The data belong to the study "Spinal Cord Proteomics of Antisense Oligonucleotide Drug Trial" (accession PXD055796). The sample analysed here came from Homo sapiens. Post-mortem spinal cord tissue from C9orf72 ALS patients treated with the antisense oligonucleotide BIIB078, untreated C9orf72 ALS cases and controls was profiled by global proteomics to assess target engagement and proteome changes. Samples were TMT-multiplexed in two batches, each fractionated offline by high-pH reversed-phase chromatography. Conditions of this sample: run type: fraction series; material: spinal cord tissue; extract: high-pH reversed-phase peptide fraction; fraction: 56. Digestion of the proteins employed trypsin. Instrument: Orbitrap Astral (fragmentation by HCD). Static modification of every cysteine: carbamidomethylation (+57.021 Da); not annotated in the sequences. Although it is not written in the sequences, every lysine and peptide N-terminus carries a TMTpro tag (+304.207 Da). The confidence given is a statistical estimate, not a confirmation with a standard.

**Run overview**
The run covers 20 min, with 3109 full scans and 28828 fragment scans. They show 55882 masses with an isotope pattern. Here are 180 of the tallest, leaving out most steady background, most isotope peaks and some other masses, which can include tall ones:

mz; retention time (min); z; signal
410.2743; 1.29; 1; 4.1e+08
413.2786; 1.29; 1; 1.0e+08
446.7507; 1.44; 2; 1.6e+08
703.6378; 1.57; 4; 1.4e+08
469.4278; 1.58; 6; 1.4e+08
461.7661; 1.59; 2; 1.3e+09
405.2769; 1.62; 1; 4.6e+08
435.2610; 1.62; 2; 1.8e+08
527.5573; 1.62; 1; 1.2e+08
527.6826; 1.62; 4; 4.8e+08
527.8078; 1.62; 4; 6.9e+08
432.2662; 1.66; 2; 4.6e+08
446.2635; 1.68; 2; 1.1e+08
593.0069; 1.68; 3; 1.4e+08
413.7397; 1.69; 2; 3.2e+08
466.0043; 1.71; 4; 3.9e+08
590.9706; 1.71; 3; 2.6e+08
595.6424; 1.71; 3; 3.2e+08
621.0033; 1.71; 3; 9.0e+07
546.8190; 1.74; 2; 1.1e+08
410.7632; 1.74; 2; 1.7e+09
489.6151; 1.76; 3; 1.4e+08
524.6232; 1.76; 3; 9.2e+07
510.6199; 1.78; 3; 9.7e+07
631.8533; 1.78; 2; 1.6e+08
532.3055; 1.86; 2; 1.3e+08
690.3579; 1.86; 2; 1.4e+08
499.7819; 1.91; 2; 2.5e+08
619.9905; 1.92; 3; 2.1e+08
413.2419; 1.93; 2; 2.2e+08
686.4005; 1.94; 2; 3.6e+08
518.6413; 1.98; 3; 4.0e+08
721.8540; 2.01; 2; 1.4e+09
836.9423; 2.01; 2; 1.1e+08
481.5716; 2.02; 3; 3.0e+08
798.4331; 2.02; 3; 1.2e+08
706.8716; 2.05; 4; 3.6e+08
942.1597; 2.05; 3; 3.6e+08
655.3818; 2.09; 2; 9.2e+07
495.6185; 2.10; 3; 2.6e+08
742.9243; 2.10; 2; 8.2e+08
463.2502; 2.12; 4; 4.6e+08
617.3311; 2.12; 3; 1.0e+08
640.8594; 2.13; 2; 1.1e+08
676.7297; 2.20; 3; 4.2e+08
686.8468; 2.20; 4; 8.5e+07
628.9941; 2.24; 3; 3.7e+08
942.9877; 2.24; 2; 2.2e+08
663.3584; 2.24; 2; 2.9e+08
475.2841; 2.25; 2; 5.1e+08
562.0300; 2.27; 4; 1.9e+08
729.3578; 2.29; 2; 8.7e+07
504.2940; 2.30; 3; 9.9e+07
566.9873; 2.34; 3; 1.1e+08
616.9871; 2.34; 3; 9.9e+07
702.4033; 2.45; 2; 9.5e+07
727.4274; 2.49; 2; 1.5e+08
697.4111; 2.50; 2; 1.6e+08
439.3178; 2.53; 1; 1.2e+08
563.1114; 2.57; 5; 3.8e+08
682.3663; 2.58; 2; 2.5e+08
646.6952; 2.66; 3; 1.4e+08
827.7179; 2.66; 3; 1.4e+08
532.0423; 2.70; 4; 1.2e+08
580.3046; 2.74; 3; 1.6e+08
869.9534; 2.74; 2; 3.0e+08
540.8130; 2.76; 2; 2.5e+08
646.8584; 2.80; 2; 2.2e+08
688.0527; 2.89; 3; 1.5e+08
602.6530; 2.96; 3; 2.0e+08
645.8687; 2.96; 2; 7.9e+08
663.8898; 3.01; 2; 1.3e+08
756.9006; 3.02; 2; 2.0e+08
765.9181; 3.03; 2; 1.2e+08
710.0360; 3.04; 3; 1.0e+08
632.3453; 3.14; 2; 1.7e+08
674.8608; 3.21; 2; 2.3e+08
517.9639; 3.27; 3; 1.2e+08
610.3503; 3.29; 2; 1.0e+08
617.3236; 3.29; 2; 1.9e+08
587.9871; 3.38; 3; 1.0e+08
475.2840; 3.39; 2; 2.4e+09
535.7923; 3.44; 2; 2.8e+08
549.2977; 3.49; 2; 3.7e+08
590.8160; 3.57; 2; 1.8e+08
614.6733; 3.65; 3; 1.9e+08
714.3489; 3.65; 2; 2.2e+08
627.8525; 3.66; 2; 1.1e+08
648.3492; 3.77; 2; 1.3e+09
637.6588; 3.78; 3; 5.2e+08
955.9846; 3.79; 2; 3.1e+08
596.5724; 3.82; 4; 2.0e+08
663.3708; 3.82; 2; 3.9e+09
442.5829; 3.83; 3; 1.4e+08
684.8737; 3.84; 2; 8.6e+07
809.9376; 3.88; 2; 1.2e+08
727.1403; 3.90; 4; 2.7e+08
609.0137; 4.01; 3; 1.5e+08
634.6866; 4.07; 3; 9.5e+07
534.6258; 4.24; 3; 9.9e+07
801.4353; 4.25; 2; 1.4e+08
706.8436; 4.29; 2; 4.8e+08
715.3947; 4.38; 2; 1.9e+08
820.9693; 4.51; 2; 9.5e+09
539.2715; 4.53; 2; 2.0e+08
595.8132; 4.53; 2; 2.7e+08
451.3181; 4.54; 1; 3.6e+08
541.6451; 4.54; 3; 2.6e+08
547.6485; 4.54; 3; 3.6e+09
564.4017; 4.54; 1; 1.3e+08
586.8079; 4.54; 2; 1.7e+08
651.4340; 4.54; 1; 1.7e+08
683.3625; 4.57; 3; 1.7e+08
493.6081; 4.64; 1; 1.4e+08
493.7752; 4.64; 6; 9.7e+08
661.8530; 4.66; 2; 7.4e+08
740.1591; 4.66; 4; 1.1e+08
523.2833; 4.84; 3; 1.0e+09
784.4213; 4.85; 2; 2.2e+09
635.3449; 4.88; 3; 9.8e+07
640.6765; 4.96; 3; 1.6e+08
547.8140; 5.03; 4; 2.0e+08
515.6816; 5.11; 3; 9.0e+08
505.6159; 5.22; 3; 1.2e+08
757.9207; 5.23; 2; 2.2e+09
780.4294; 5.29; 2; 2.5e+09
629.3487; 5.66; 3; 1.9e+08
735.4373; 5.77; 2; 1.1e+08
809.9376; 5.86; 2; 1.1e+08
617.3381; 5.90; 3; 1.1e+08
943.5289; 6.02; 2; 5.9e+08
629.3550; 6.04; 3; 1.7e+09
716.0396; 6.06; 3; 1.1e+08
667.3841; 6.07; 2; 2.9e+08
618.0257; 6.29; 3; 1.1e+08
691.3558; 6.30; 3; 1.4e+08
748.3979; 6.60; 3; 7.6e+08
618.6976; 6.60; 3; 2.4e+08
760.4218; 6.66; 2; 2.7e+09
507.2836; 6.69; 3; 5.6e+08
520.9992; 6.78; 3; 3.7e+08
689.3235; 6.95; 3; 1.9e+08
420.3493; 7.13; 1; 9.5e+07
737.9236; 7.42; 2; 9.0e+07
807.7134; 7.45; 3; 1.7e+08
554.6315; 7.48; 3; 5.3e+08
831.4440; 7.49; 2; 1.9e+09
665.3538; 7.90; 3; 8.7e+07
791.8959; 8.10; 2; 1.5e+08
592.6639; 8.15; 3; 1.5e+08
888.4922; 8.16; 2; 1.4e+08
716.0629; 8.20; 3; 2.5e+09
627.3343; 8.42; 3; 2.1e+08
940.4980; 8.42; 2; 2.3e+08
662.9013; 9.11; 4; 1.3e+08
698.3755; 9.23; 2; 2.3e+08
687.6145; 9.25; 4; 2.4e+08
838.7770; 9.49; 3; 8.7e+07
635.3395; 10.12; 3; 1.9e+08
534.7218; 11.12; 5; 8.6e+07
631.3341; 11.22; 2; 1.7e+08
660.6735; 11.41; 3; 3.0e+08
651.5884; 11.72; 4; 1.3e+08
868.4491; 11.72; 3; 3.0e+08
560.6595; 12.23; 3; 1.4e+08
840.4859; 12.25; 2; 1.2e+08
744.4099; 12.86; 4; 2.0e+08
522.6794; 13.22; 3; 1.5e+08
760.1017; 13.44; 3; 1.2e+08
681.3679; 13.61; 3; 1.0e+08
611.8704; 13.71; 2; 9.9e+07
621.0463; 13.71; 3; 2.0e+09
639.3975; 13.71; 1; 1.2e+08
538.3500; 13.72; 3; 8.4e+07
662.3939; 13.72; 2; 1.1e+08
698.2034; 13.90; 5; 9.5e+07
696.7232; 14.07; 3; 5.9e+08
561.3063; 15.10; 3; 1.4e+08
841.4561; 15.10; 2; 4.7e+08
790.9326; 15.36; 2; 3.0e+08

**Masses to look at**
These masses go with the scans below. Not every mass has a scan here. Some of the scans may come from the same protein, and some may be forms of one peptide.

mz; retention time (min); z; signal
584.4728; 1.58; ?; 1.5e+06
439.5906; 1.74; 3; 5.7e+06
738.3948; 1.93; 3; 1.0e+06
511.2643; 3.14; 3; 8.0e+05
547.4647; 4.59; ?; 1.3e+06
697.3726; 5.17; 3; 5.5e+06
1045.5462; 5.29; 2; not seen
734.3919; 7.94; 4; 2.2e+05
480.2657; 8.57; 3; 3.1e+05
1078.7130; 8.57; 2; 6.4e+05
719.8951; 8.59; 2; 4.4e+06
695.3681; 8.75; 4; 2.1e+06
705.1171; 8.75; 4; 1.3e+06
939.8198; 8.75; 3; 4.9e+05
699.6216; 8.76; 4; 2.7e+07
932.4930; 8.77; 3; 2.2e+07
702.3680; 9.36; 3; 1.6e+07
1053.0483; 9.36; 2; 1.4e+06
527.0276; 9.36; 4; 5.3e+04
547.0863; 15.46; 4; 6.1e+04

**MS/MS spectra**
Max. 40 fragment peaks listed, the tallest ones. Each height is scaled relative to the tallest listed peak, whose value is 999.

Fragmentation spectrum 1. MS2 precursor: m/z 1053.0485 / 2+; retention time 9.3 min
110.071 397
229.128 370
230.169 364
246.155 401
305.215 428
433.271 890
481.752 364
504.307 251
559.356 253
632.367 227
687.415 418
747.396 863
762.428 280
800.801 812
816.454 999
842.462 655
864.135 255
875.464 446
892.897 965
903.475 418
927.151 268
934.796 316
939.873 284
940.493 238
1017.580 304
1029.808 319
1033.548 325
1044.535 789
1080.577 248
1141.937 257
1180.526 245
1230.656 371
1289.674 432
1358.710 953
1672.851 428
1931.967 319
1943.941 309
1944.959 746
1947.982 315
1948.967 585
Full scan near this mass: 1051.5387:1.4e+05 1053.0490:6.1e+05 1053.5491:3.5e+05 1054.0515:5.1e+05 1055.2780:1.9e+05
Putative peptide: QAQDQWLDEQLSIAR
Confidence: almost certain
Source protein: Serine/threonine-protein phosphatase CPPED1 (CPPED1, Q9BRF8)
Peak labels: 229.128 -> y(2)-17, 246.155 -> y(2), 305.215 -> cleaved tag, 433.271 -> b(1), 504.307 -> b(2), 559.356 -> y(5), 632.367 -> b(3), 687.415 -> y(6), 747.396 -> b(4), 816.454 -> y(7), 875.464 -> b(5), 1044.535 -> precursor-17^2, 1230.656 -> y(10), 1358.710 -> y(11), 1672.851 -> y(14)

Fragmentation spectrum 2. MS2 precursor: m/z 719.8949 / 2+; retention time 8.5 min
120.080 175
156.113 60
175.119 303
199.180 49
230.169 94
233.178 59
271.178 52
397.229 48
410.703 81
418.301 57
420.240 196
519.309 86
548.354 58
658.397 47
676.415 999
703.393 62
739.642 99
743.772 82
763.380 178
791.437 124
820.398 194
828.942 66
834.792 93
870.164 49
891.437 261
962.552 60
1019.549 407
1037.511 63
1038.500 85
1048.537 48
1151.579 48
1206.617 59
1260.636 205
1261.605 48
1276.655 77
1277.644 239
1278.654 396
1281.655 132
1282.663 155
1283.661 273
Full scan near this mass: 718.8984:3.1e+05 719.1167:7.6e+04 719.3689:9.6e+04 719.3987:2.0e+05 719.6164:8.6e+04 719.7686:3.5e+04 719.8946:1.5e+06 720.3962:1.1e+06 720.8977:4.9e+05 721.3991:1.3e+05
Putative peptide: DVEDGAFLLR
Confidence: almost certain
Source protein: Sickle tail protein homolog (KIAA1217, Q5T5P2)
Peak labels: 120.080 -> F immonium, 175.119 -> y(1), 271.178 -> y(2)-17, 420.240 -> b(1), 519.309 -> b(2), 548.354 -> y(4), 676.415 -> y(6), 763.380 -> b(4), 791.437 -> y(7), 820.398 -> b(5), 891.437 -> b(6), 1019.549 -> y(9), 1038.500 -> b(7), 1151.579 -> b(8)

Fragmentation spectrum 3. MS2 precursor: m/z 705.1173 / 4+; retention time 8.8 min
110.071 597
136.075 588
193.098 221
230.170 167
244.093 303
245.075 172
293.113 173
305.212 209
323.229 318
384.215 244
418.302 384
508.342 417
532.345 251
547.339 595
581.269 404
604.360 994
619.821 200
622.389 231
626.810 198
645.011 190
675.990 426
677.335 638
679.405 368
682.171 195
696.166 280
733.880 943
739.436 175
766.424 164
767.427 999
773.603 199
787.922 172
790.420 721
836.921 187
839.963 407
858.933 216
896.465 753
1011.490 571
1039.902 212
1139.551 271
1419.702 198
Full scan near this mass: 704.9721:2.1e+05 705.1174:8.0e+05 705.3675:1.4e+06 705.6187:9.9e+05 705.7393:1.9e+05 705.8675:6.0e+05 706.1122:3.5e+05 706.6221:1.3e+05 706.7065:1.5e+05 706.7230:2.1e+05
Putative peptide: IEGYEDQVLITEHGDLGNGK and a sodium ion in place of a proton (+21.982 Da), position not fixed by the fragments
Confidence: highly likely
Source protein: F-actin-capping protein subunit alpha-2 (CAPZA2, P47755)
Peak labels: 110.071 -> H immonium, 136.075 -> Y immonium, 244.093 -> DQ internal, 245.075 -> ED internal, 293.113 -> YE internal, 305.212 -> cleaved tag, 418.302 -> b(1), 508.342 -> y(2), 547.339 -> b(2), 604.360 -> b(3), 622.389 -> y(3), 626.810 -> y(9)^2, 677.335 -> y(10)^2, 679.405 -> y(4), 733.880 -> y(11)^2, 767.427 -> b(4), 790.420 -> y(12)^2, 839.963 -> y(13)^2, 896.465 -> b(5), 1011.490 -> b(6), 1139.551 -> b(7)

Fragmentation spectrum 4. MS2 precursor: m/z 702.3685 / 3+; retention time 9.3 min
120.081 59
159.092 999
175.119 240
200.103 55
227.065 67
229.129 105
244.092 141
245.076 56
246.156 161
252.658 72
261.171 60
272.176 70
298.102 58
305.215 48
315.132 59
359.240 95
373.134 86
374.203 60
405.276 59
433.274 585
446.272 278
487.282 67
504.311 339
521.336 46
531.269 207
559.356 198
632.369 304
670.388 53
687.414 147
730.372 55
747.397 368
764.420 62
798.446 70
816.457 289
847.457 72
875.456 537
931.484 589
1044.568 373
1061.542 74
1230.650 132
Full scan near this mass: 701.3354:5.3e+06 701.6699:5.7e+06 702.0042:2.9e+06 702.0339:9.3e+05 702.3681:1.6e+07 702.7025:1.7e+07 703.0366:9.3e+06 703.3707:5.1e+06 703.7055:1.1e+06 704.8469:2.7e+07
The same neutral mass as scan 1, in a different charge state and at about the same time. The peaks in common include scan 1's b(3), b(4), b(5), y(2), y(5), y(6), y(7) and y(10).
Putative peptide: QAQDQWLDEQLSIAR
Confidence: almost certain
Source protein: Serine/threonine-protein phosphatase CPPED1 (CPPED1, Q9BRF8)
Peak labels: 159.092 -> W immonium, 175.119 -> y(1), 200.103 -> AQ internal, 227.065 -> DE-18 internal, 229.129 -> y(2)-17, 244.092 -> QD internal, 245.076 -> DE internal, 246.156 -> y(2), 305.215 -> cleaved tag, 315.132 -> AQD internal, 359.240 -> y(3), 373.134 -> DEQ internal, 405.276 -> a(1), 433.274 -> b(1), 446.272 -> y(4), 487.282 -> b(2)-17, 504.311 -> b(2), 559.356 -> y(5), 632.369 -> b(3), 670.388 -> y(6)-17, 687.414 -> y(6), 730.372 -> b(4)-17, 747.397 -> b(4), 798.446 -> y(7)-18, 816.457 -> y(7), 847.457 -> a(5), 875.456 -> b(5), 931.484 -> y(8), 1044.568 -> y(9), 1061.542 -> b(6), 1230.650 -> y(10)

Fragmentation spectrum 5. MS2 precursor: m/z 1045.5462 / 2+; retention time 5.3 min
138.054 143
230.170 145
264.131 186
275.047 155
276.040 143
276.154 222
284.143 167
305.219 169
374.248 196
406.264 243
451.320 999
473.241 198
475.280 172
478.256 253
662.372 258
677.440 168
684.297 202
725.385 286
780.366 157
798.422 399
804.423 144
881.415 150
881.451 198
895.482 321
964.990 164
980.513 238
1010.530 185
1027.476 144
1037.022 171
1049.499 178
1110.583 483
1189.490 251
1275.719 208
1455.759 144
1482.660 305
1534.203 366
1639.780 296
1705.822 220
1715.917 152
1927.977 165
Putative peptide: TSTDTAVTNEWEK
Confidence: about even
Source protein: Band 4.1-like protein 3 (EPB41L3, Q9Y2J2), if the peptide is right
Peak labels: 406.264 -> b(1), 451.320 -> y(1), 475.280 -> b(2)-18, 881.451 -> b(6), 895.482 -> y(4), 980.513 -> b(7), 1037.022 -> precursor-17^2, 1110.583 -> y(6), 1639.780 -> b(12)

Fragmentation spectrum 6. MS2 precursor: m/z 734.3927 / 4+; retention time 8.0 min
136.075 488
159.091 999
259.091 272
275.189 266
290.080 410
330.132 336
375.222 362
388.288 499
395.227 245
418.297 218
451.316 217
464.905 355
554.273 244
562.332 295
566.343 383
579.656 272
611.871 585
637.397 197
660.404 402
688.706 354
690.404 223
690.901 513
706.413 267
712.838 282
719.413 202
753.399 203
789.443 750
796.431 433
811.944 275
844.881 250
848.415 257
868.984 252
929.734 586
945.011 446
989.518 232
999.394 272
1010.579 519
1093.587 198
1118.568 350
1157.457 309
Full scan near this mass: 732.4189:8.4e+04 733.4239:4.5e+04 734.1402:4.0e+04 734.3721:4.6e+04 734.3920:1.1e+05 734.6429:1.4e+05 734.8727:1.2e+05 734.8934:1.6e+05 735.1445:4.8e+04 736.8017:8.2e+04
Putative peptide: KEGEAVSAGDALCEIETDK
Confidence: highly likely
Source protein: Pyruvate dehydrogenase protein X component, mitochondrial (PDHX, O00330)
Peak labels: 451.316 -> y(1), 562.332 -> b(5)^2, 566.343 -> y(2), 611.871 -> b(6)^2, 690.901 -> b(8)^2, 719.413 -> b(9)^2, 796.431 -> y(4), 848.415 -> y(13)-17^2, 868.984 -> b(12)^2

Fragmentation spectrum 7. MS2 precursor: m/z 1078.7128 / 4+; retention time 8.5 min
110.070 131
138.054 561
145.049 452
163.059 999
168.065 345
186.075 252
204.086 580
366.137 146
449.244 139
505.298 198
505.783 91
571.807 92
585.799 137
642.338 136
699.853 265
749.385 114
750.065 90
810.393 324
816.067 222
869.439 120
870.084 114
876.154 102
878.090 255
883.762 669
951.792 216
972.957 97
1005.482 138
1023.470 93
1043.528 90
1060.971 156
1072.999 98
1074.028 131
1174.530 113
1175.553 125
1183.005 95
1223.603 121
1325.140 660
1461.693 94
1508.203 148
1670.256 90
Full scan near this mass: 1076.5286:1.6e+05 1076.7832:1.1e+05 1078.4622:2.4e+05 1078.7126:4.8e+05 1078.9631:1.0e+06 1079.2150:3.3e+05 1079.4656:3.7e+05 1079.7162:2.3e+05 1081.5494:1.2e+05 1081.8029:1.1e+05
Putative peptide: AEPGTHLCIDVEDAMN[+1864.6342]ITR as its M+1 isotope
Confidence: highly likely
Source protein: Osteopetrosis-associated transmembrane protein 1 (OSTM1, Q86WC4)
Peak labels: 110.070 -> H immonium, 138.054 -> HexNAc fragment oxonium, 168.065 -> HexNAc-2H2O oxonium, 186.075 -> HexNAc-H2O oxonium, 204.086 -> HexNAc oxonium, 366.137 -> HexHexNAc oxonium, 449.244 -> b(6)^2, 505.298 -> b(2), 505.783 -> b(7)^2, 585.799 -> b(8)^2, 642.338 -> b(9)^2, 699.853 -> b(10)^2, 749.385 -> b(11)^2, 816.067 -> Y0^3, 883.762 -> Y1^3, 1005.482 -> Y3^3, 1223.603 -> Y0^2, 1325.140 -> Y1^2

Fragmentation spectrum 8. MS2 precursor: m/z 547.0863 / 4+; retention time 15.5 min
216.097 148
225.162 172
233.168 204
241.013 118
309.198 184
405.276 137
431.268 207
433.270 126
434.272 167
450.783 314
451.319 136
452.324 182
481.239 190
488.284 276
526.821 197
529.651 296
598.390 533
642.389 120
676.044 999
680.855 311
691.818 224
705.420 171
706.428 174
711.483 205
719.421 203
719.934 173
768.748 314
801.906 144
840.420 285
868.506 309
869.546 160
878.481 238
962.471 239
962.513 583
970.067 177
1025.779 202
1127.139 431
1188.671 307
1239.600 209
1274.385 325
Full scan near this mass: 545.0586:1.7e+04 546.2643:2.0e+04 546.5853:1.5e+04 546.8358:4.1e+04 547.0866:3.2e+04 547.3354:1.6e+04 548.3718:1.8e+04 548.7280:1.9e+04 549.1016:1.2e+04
Putative peptide: QIASLTGLVQSALFK as its M+1 isotope
Confidence: more likely than not
Source protein: Sickle tail protein homolog (KIAA1217, Q5T5P2), if the peptide is right
Peak labels: 405.276 -> a(1), 433.270 -> b(1), 451.319 -> y(1), 598.390 -> y(2), 711.483 -> y(3), 869.546 -> y(5)

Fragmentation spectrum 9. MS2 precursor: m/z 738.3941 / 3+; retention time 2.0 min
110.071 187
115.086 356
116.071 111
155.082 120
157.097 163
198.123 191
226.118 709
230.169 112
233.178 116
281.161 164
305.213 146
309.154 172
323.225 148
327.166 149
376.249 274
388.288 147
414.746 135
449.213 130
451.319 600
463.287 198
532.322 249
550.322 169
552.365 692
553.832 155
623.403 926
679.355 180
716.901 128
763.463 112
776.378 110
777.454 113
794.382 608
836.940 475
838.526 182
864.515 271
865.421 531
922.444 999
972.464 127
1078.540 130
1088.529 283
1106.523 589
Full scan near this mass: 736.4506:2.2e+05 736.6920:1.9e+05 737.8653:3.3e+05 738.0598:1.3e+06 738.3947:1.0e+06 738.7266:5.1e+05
Putative peptide: ASSEDAGPSPQ[+0.9840]TRATK as its M+1 isotope
Confidence: highly likely
Source protein: Sickle tail protein homolog (KIAA1217, Q5T5P2)
Peak labels: 155.082 -> GP internal, 226.118 -> AGP internal, 305.213 -> cleaved tag, 376.249 -> b(1), 451.319 -> y(1), 463.287 -> b(2), 550.322 -> b(3), 552.365 -> y(2), 553.832 -> y(7)^2, 623.403 -> y(3), 679.355 -> b(4), 776.378 -> b(5)-18, 794.382 -> b(5), 865.421 -> b(6), 922.444 -> b(7), 1088.529 -> b(9)-18, 1106.523 -> b(9)

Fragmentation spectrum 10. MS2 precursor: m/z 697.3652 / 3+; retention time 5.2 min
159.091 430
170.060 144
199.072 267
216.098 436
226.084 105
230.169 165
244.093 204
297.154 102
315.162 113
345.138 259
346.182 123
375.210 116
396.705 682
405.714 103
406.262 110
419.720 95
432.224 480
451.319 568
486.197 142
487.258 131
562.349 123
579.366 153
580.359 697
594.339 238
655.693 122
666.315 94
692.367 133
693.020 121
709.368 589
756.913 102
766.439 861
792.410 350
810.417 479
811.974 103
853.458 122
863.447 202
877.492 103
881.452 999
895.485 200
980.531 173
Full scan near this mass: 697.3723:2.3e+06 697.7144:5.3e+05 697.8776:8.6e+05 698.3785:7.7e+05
Putative peptide: TSTDTAVTNEWEK
Confidence: almost certain
Source protein: Band 4.1-like protein 3 (EPB41L3, Q9Y2J2)
Peak labels: 159.091 -> W immonium, 216.098 -> TN internal, 244.093 -> NE internal, 345.138 -> TNE internal, 375.210 -> y(3)-17^2, 406.262 -> b(1), 451.319 -> y(1), 562.349 -> y(2)-18, 580.359 -> y(2), 594.339 -> b(3), 709.368 -> b(4), 766.439 -> y(3), 792.410 -> b(5)-18, 810.417 -> b(5), 853.458 -> a(6), 863.447 -> b(6)-18, 881.452 -> b(6), 895.485 -> y(4), 980.531 -> b(7)

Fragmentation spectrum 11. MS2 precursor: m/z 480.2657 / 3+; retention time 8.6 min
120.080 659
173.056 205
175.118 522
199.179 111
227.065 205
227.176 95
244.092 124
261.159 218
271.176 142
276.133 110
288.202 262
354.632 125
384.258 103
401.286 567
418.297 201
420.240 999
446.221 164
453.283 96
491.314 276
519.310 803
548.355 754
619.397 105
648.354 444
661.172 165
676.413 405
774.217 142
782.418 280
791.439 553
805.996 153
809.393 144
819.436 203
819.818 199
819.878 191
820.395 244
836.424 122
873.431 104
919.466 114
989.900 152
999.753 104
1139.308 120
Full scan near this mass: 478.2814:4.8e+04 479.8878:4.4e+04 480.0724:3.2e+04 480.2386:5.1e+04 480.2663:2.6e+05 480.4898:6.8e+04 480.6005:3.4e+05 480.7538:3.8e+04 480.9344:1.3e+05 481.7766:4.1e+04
The same neutral mass as scan 2, in a different charge state and at about the same time. Shared peaks include scan 2's b(1), b(2), b(5), y(1), y(4), y(6) and y(7).
Putative peptide: DVEDGAFLLR
Confidence: almost certain
Source protein: Sickle tail protein homolog (KIAA1217, Q5T5P2)
Peak labels: 120.080 -> F immonium, 173.056 -> DG internal, 175.118 -> y(1), 199.179 -> LL-28 internal, 227.176 -> LL internal, 244.092 -> DGA internal, 261.159 -> FL internal, 271.176 -> y(2)-17, 276.133 -> GAF internal, 288.202 -> y(2), 384.258 -> y(3)-17, 401.286 -> y(3), 420.240 -> b(1), 491.314 -> a(2), 519.310 -> b(2), 548.355 -> y(4), 619.397 -> y(5), 648.354 -> b(3), 676.413 -> y(6), 791.439 -> y(7), 820.395 -> b(5), 873.431 -> b(6)-18

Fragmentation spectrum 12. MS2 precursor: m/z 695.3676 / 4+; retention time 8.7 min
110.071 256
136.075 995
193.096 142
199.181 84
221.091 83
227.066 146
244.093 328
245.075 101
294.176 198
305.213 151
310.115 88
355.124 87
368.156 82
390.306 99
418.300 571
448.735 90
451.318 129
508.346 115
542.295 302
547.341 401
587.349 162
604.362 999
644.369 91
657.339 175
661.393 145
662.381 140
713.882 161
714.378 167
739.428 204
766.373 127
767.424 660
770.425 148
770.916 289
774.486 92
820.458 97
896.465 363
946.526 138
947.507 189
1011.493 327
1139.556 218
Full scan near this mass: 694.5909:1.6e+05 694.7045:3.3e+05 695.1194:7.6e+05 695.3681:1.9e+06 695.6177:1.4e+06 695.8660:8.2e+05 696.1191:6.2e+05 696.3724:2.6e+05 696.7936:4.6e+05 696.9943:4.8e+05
Compared with scan 3, this peptide measures about 39.00 Da lighter. The peaks in common include scan 3's b(1), b(2), b(3), b(4), b(5), b(6), b(7) and y(2). Shifted by that mass, divided by the ion's charge: scan 3's y(11)^2 to 714.378, y(12)^2 to 770.916, y(13)^2 to 820.458.
Putative peptide: IEGYEDQVLITEHGDLGN[-17.0265]GK
Confidence: more likely than not
Source protein: F-actin-capping protein subunit alpha-2 (CAPZA2, P47755), if the peptide is right
Peak labels: 110.071 -> H immonium, 136.075 -> Y immonium, 193.096 -> GY-28 internal, 221.091 -> GY internal, 227.066 -> ED-18 internal, 244.093 -> DQ internal, 245.075 -> ED internal, 305.213 -> cleaved tag, 310.115 -> HGD internal, 368.156 -> TEH internal, 390.306 -> a(1), 418.300 -> b(1), 451.318 -> y(1), 508.346 -> y(2), 547.341 -> b(2), 587.349 -> y(3)-18, 604.362 -> b(3), 644.369 -> y(4)-18, 662.381 -> y(4), 714.378 -> y(11)^2, 739.428 -> a(4), 767.424 -> b(4), 770.916 -> y(12)^2, 820.458 -> y(13)^2, 896.465 -> b(5), 947.507 -> y(7), 1011.493 -> b(6), 1139.556 -> b(7)

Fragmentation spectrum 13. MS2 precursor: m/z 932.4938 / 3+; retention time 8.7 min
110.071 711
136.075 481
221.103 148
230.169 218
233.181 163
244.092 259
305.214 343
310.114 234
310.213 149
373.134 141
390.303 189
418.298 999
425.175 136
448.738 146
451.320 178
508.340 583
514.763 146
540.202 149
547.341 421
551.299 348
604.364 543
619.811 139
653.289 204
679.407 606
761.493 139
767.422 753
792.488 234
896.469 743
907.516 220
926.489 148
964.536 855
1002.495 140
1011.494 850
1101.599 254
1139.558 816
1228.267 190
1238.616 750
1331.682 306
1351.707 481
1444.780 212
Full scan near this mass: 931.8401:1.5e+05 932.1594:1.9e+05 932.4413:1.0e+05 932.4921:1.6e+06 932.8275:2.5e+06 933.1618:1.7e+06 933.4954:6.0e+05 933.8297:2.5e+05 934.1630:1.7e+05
Compared with scan 3, the neutral mass is about 21.98 Da lighter. Recurring here: that scan's b(2), b(3), b(4), b(5), b(6), b(7), y(2) and y(4).
Putative peptide: IEGYEDQVLITEHGDLGNGK
Confidence: almost certain
Source protein: F-actin-capping protein subunit alpha-2 (CAPZA2, P47755)
Peak labels: 110.071 -> H immonium, 136.075 -> Y immonium, 244.092 -> DQ internal, 305.214 -> cleaved tag, 310.114 -> HGD internal, 373.134 -> EDQ internal, 390.303 -> a(1), 418.298 -> b(1), 425.175 -> TEHG internal, 451.320 -> y(1), 508.340 -> y(2), 547.341 -> b(2), 551.299 -> y(8)^2, 604.364 -> b(3), 679.407 -> y(4), 767.422 -> b(4), 792.488 -> y(5), 896.469 -> b(5), 907.516 -> y(6), 926.489 -> precursor-18^3, 964.536 -> y(7), 1002.495 -> b(15)^2, 1011.494 -> b(6), 1101.599 -> y(8), 1139.558 -> b(7), 1238.616 -> b(8), 1331.682 -> y(10), 1351.707 -> b(9), 1444.780 -> y(11)

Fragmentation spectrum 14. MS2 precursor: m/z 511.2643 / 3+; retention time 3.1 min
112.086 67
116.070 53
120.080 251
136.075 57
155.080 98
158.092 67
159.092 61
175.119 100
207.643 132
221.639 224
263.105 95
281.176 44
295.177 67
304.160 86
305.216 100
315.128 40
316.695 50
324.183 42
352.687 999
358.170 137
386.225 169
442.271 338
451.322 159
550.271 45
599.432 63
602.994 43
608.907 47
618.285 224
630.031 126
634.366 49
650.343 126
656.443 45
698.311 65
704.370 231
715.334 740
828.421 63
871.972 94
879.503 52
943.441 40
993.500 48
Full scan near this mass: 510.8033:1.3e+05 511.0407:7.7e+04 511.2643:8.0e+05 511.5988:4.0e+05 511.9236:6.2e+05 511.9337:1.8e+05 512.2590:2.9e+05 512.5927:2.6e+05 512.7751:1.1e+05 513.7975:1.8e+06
Putative peptide: HFDLPGQEER
Confidence: almost certain
Source protein: ATPase family AAA domain-containing protein 3A (ATAD3A, Q9NVI7) (or a close relative)
Peak labels: 112.086 -> R-17 immonium, 120.080 -> F immonium, 155.080 -> PG internal, 158.092 -> y(1)-17, 175.119 -> y(1), 221.639 -> b(1)^2, 295.177 -> b(2)^2, 304.160 -> y(2), 305.216 -> cleaved tag, 315.128 -> GQE internal, 352.687 -> b(3)^2, 358.170 -> y(6)^2, 442.271 -> b(1), 618.285 -> y(5), 698.311 -> y(6)-17, 704.370 -> b(3), 715.334 -> y(6), 828.421 -> y(7), 943.441 -> y(8)

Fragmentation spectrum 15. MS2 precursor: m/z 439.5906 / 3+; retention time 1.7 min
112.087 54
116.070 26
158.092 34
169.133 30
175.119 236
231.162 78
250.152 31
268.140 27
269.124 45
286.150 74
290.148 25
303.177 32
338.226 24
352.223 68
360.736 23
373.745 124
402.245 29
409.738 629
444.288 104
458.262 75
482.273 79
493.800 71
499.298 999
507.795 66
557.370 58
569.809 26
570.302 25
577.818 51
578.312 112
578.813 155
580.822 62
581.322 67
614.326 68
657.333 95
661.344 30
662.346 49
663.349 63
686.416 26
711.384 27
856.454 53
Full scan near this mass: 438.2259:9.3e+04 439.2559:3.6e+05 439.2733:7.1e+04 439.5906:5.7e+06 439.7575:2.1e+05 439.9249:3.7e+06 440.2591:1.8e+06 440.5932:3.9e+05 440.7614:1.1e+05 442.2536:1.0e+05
Putative peptide: RLEDPVQR
Confidence: almost certain
Source protein: Sickle tail protein homolog (KIAA1217, Q5T5P2)
Peak labels: 112.087 -> R-17 immonium, 158.092 -> y(1)-17, 175.119 -> y(1), 231.162 -> b(1)^2, 250.152 -> y(4)^2, 286.150 -> y(2)-17, 303.177 -> y(2), 352.223 -> b(3)^2, 402.245 -> y(3), 409.738 -> b(4)^2, 458.262 -> b(5)^2, 482.273 -> y(4)-17, 499.298 -> y(4), 507.795 -> b(6)^2, 557.370 -> b(2)-17, 614.326 -> y(5), 686.416 -> b(3)-17, 856.454 -> y(7)

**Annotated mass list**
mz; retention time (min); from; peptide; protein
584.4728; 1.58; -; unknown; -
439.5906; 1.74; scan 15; RLEDPVQR; KIAA1217
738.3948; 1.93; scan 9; ASSEDAGPSPQ[+0.9840]TRATK as its M+1 isotope; KIAA1217
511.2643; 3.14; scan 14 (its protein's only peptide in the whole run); HFDLPGQEER; ATAD3A (or a close relative) (rests on one peptide)
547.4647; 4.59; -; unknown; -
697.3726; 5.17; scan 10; TSTDTAVTNEWEK; EPB41L3
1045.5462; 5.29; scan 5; TSTDTAVTNEWEK (uncertain); EPB41L3, if the peptide is right
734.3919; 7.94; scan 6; KEGEAVSAGDALCEIETDK; PDHX
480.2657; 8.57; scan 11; DVEDGAFLLR; KIAA1217
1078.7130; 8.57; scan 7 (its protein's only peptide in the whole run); AEPGTHLCIDVEDAMN[+1864.6342]ITR as its M+1 isotope; OSTM1 (rests on one peptide)
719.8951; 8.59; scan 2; DVEDGAFLLR; KIAA1217
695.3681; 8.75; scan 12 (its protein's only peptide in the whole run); IEGYEDQVLITEHGDLGN[-17.0265]GK (uncertain); CAPZA2, if the peptide is right (rests on one peptide)
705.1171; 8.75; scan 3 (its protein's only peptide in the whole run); IEGYEDQVLITEHGDLGNGK plus a sodium ion in place of a proton (+21.982 Da), site not determined; CAPZA2 (rests on one peptide)
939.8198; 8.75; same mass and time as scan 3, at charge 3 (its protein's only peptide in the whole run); IEGYEDQVLITEHGDLGNGK and a sodium ion in place of a proton (+21.982 Da), position not fixed by the fragments; CAPZA2 (rests on one peptide)
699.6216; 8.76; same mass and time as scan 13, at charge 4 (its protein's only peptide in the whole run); IEGYEDQVLITEHGDLGNGK; CAPZA2 (rests on one peptide)
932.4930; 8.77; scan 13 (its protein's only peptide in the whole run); IEGYEDQVLITEHGDLGNGK; CAPZA2 (rests on one peptide)
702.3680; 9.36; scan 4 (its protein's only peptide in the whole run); QAQDQWLDEQLSIAR; CPPED1 (rests on one peptide)
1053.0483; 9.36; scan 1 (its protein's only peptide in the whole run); QAQDQWLDEQLSIAR; CPPED1 (rests on one peptide)
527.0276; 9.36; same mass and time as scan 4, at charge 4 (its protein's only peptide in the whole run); QAQDQWLDEQLSIAR; CPPED1 (rests on one peptide)
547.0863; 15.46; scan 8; QIASLTGLVQSALFK as its M+1 isotope (uncertain); KIAA1217, if the peptide is right

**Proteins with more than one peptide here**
- Scans 2, 9, 11 and 15: 3 peptides of Sickle tail protein homolog (KIAA1217, Q5T5P2). These scans cover residues 695-702, 750-759 and 1083-1098 of its 1943 residues. Scan 8 may belong here too.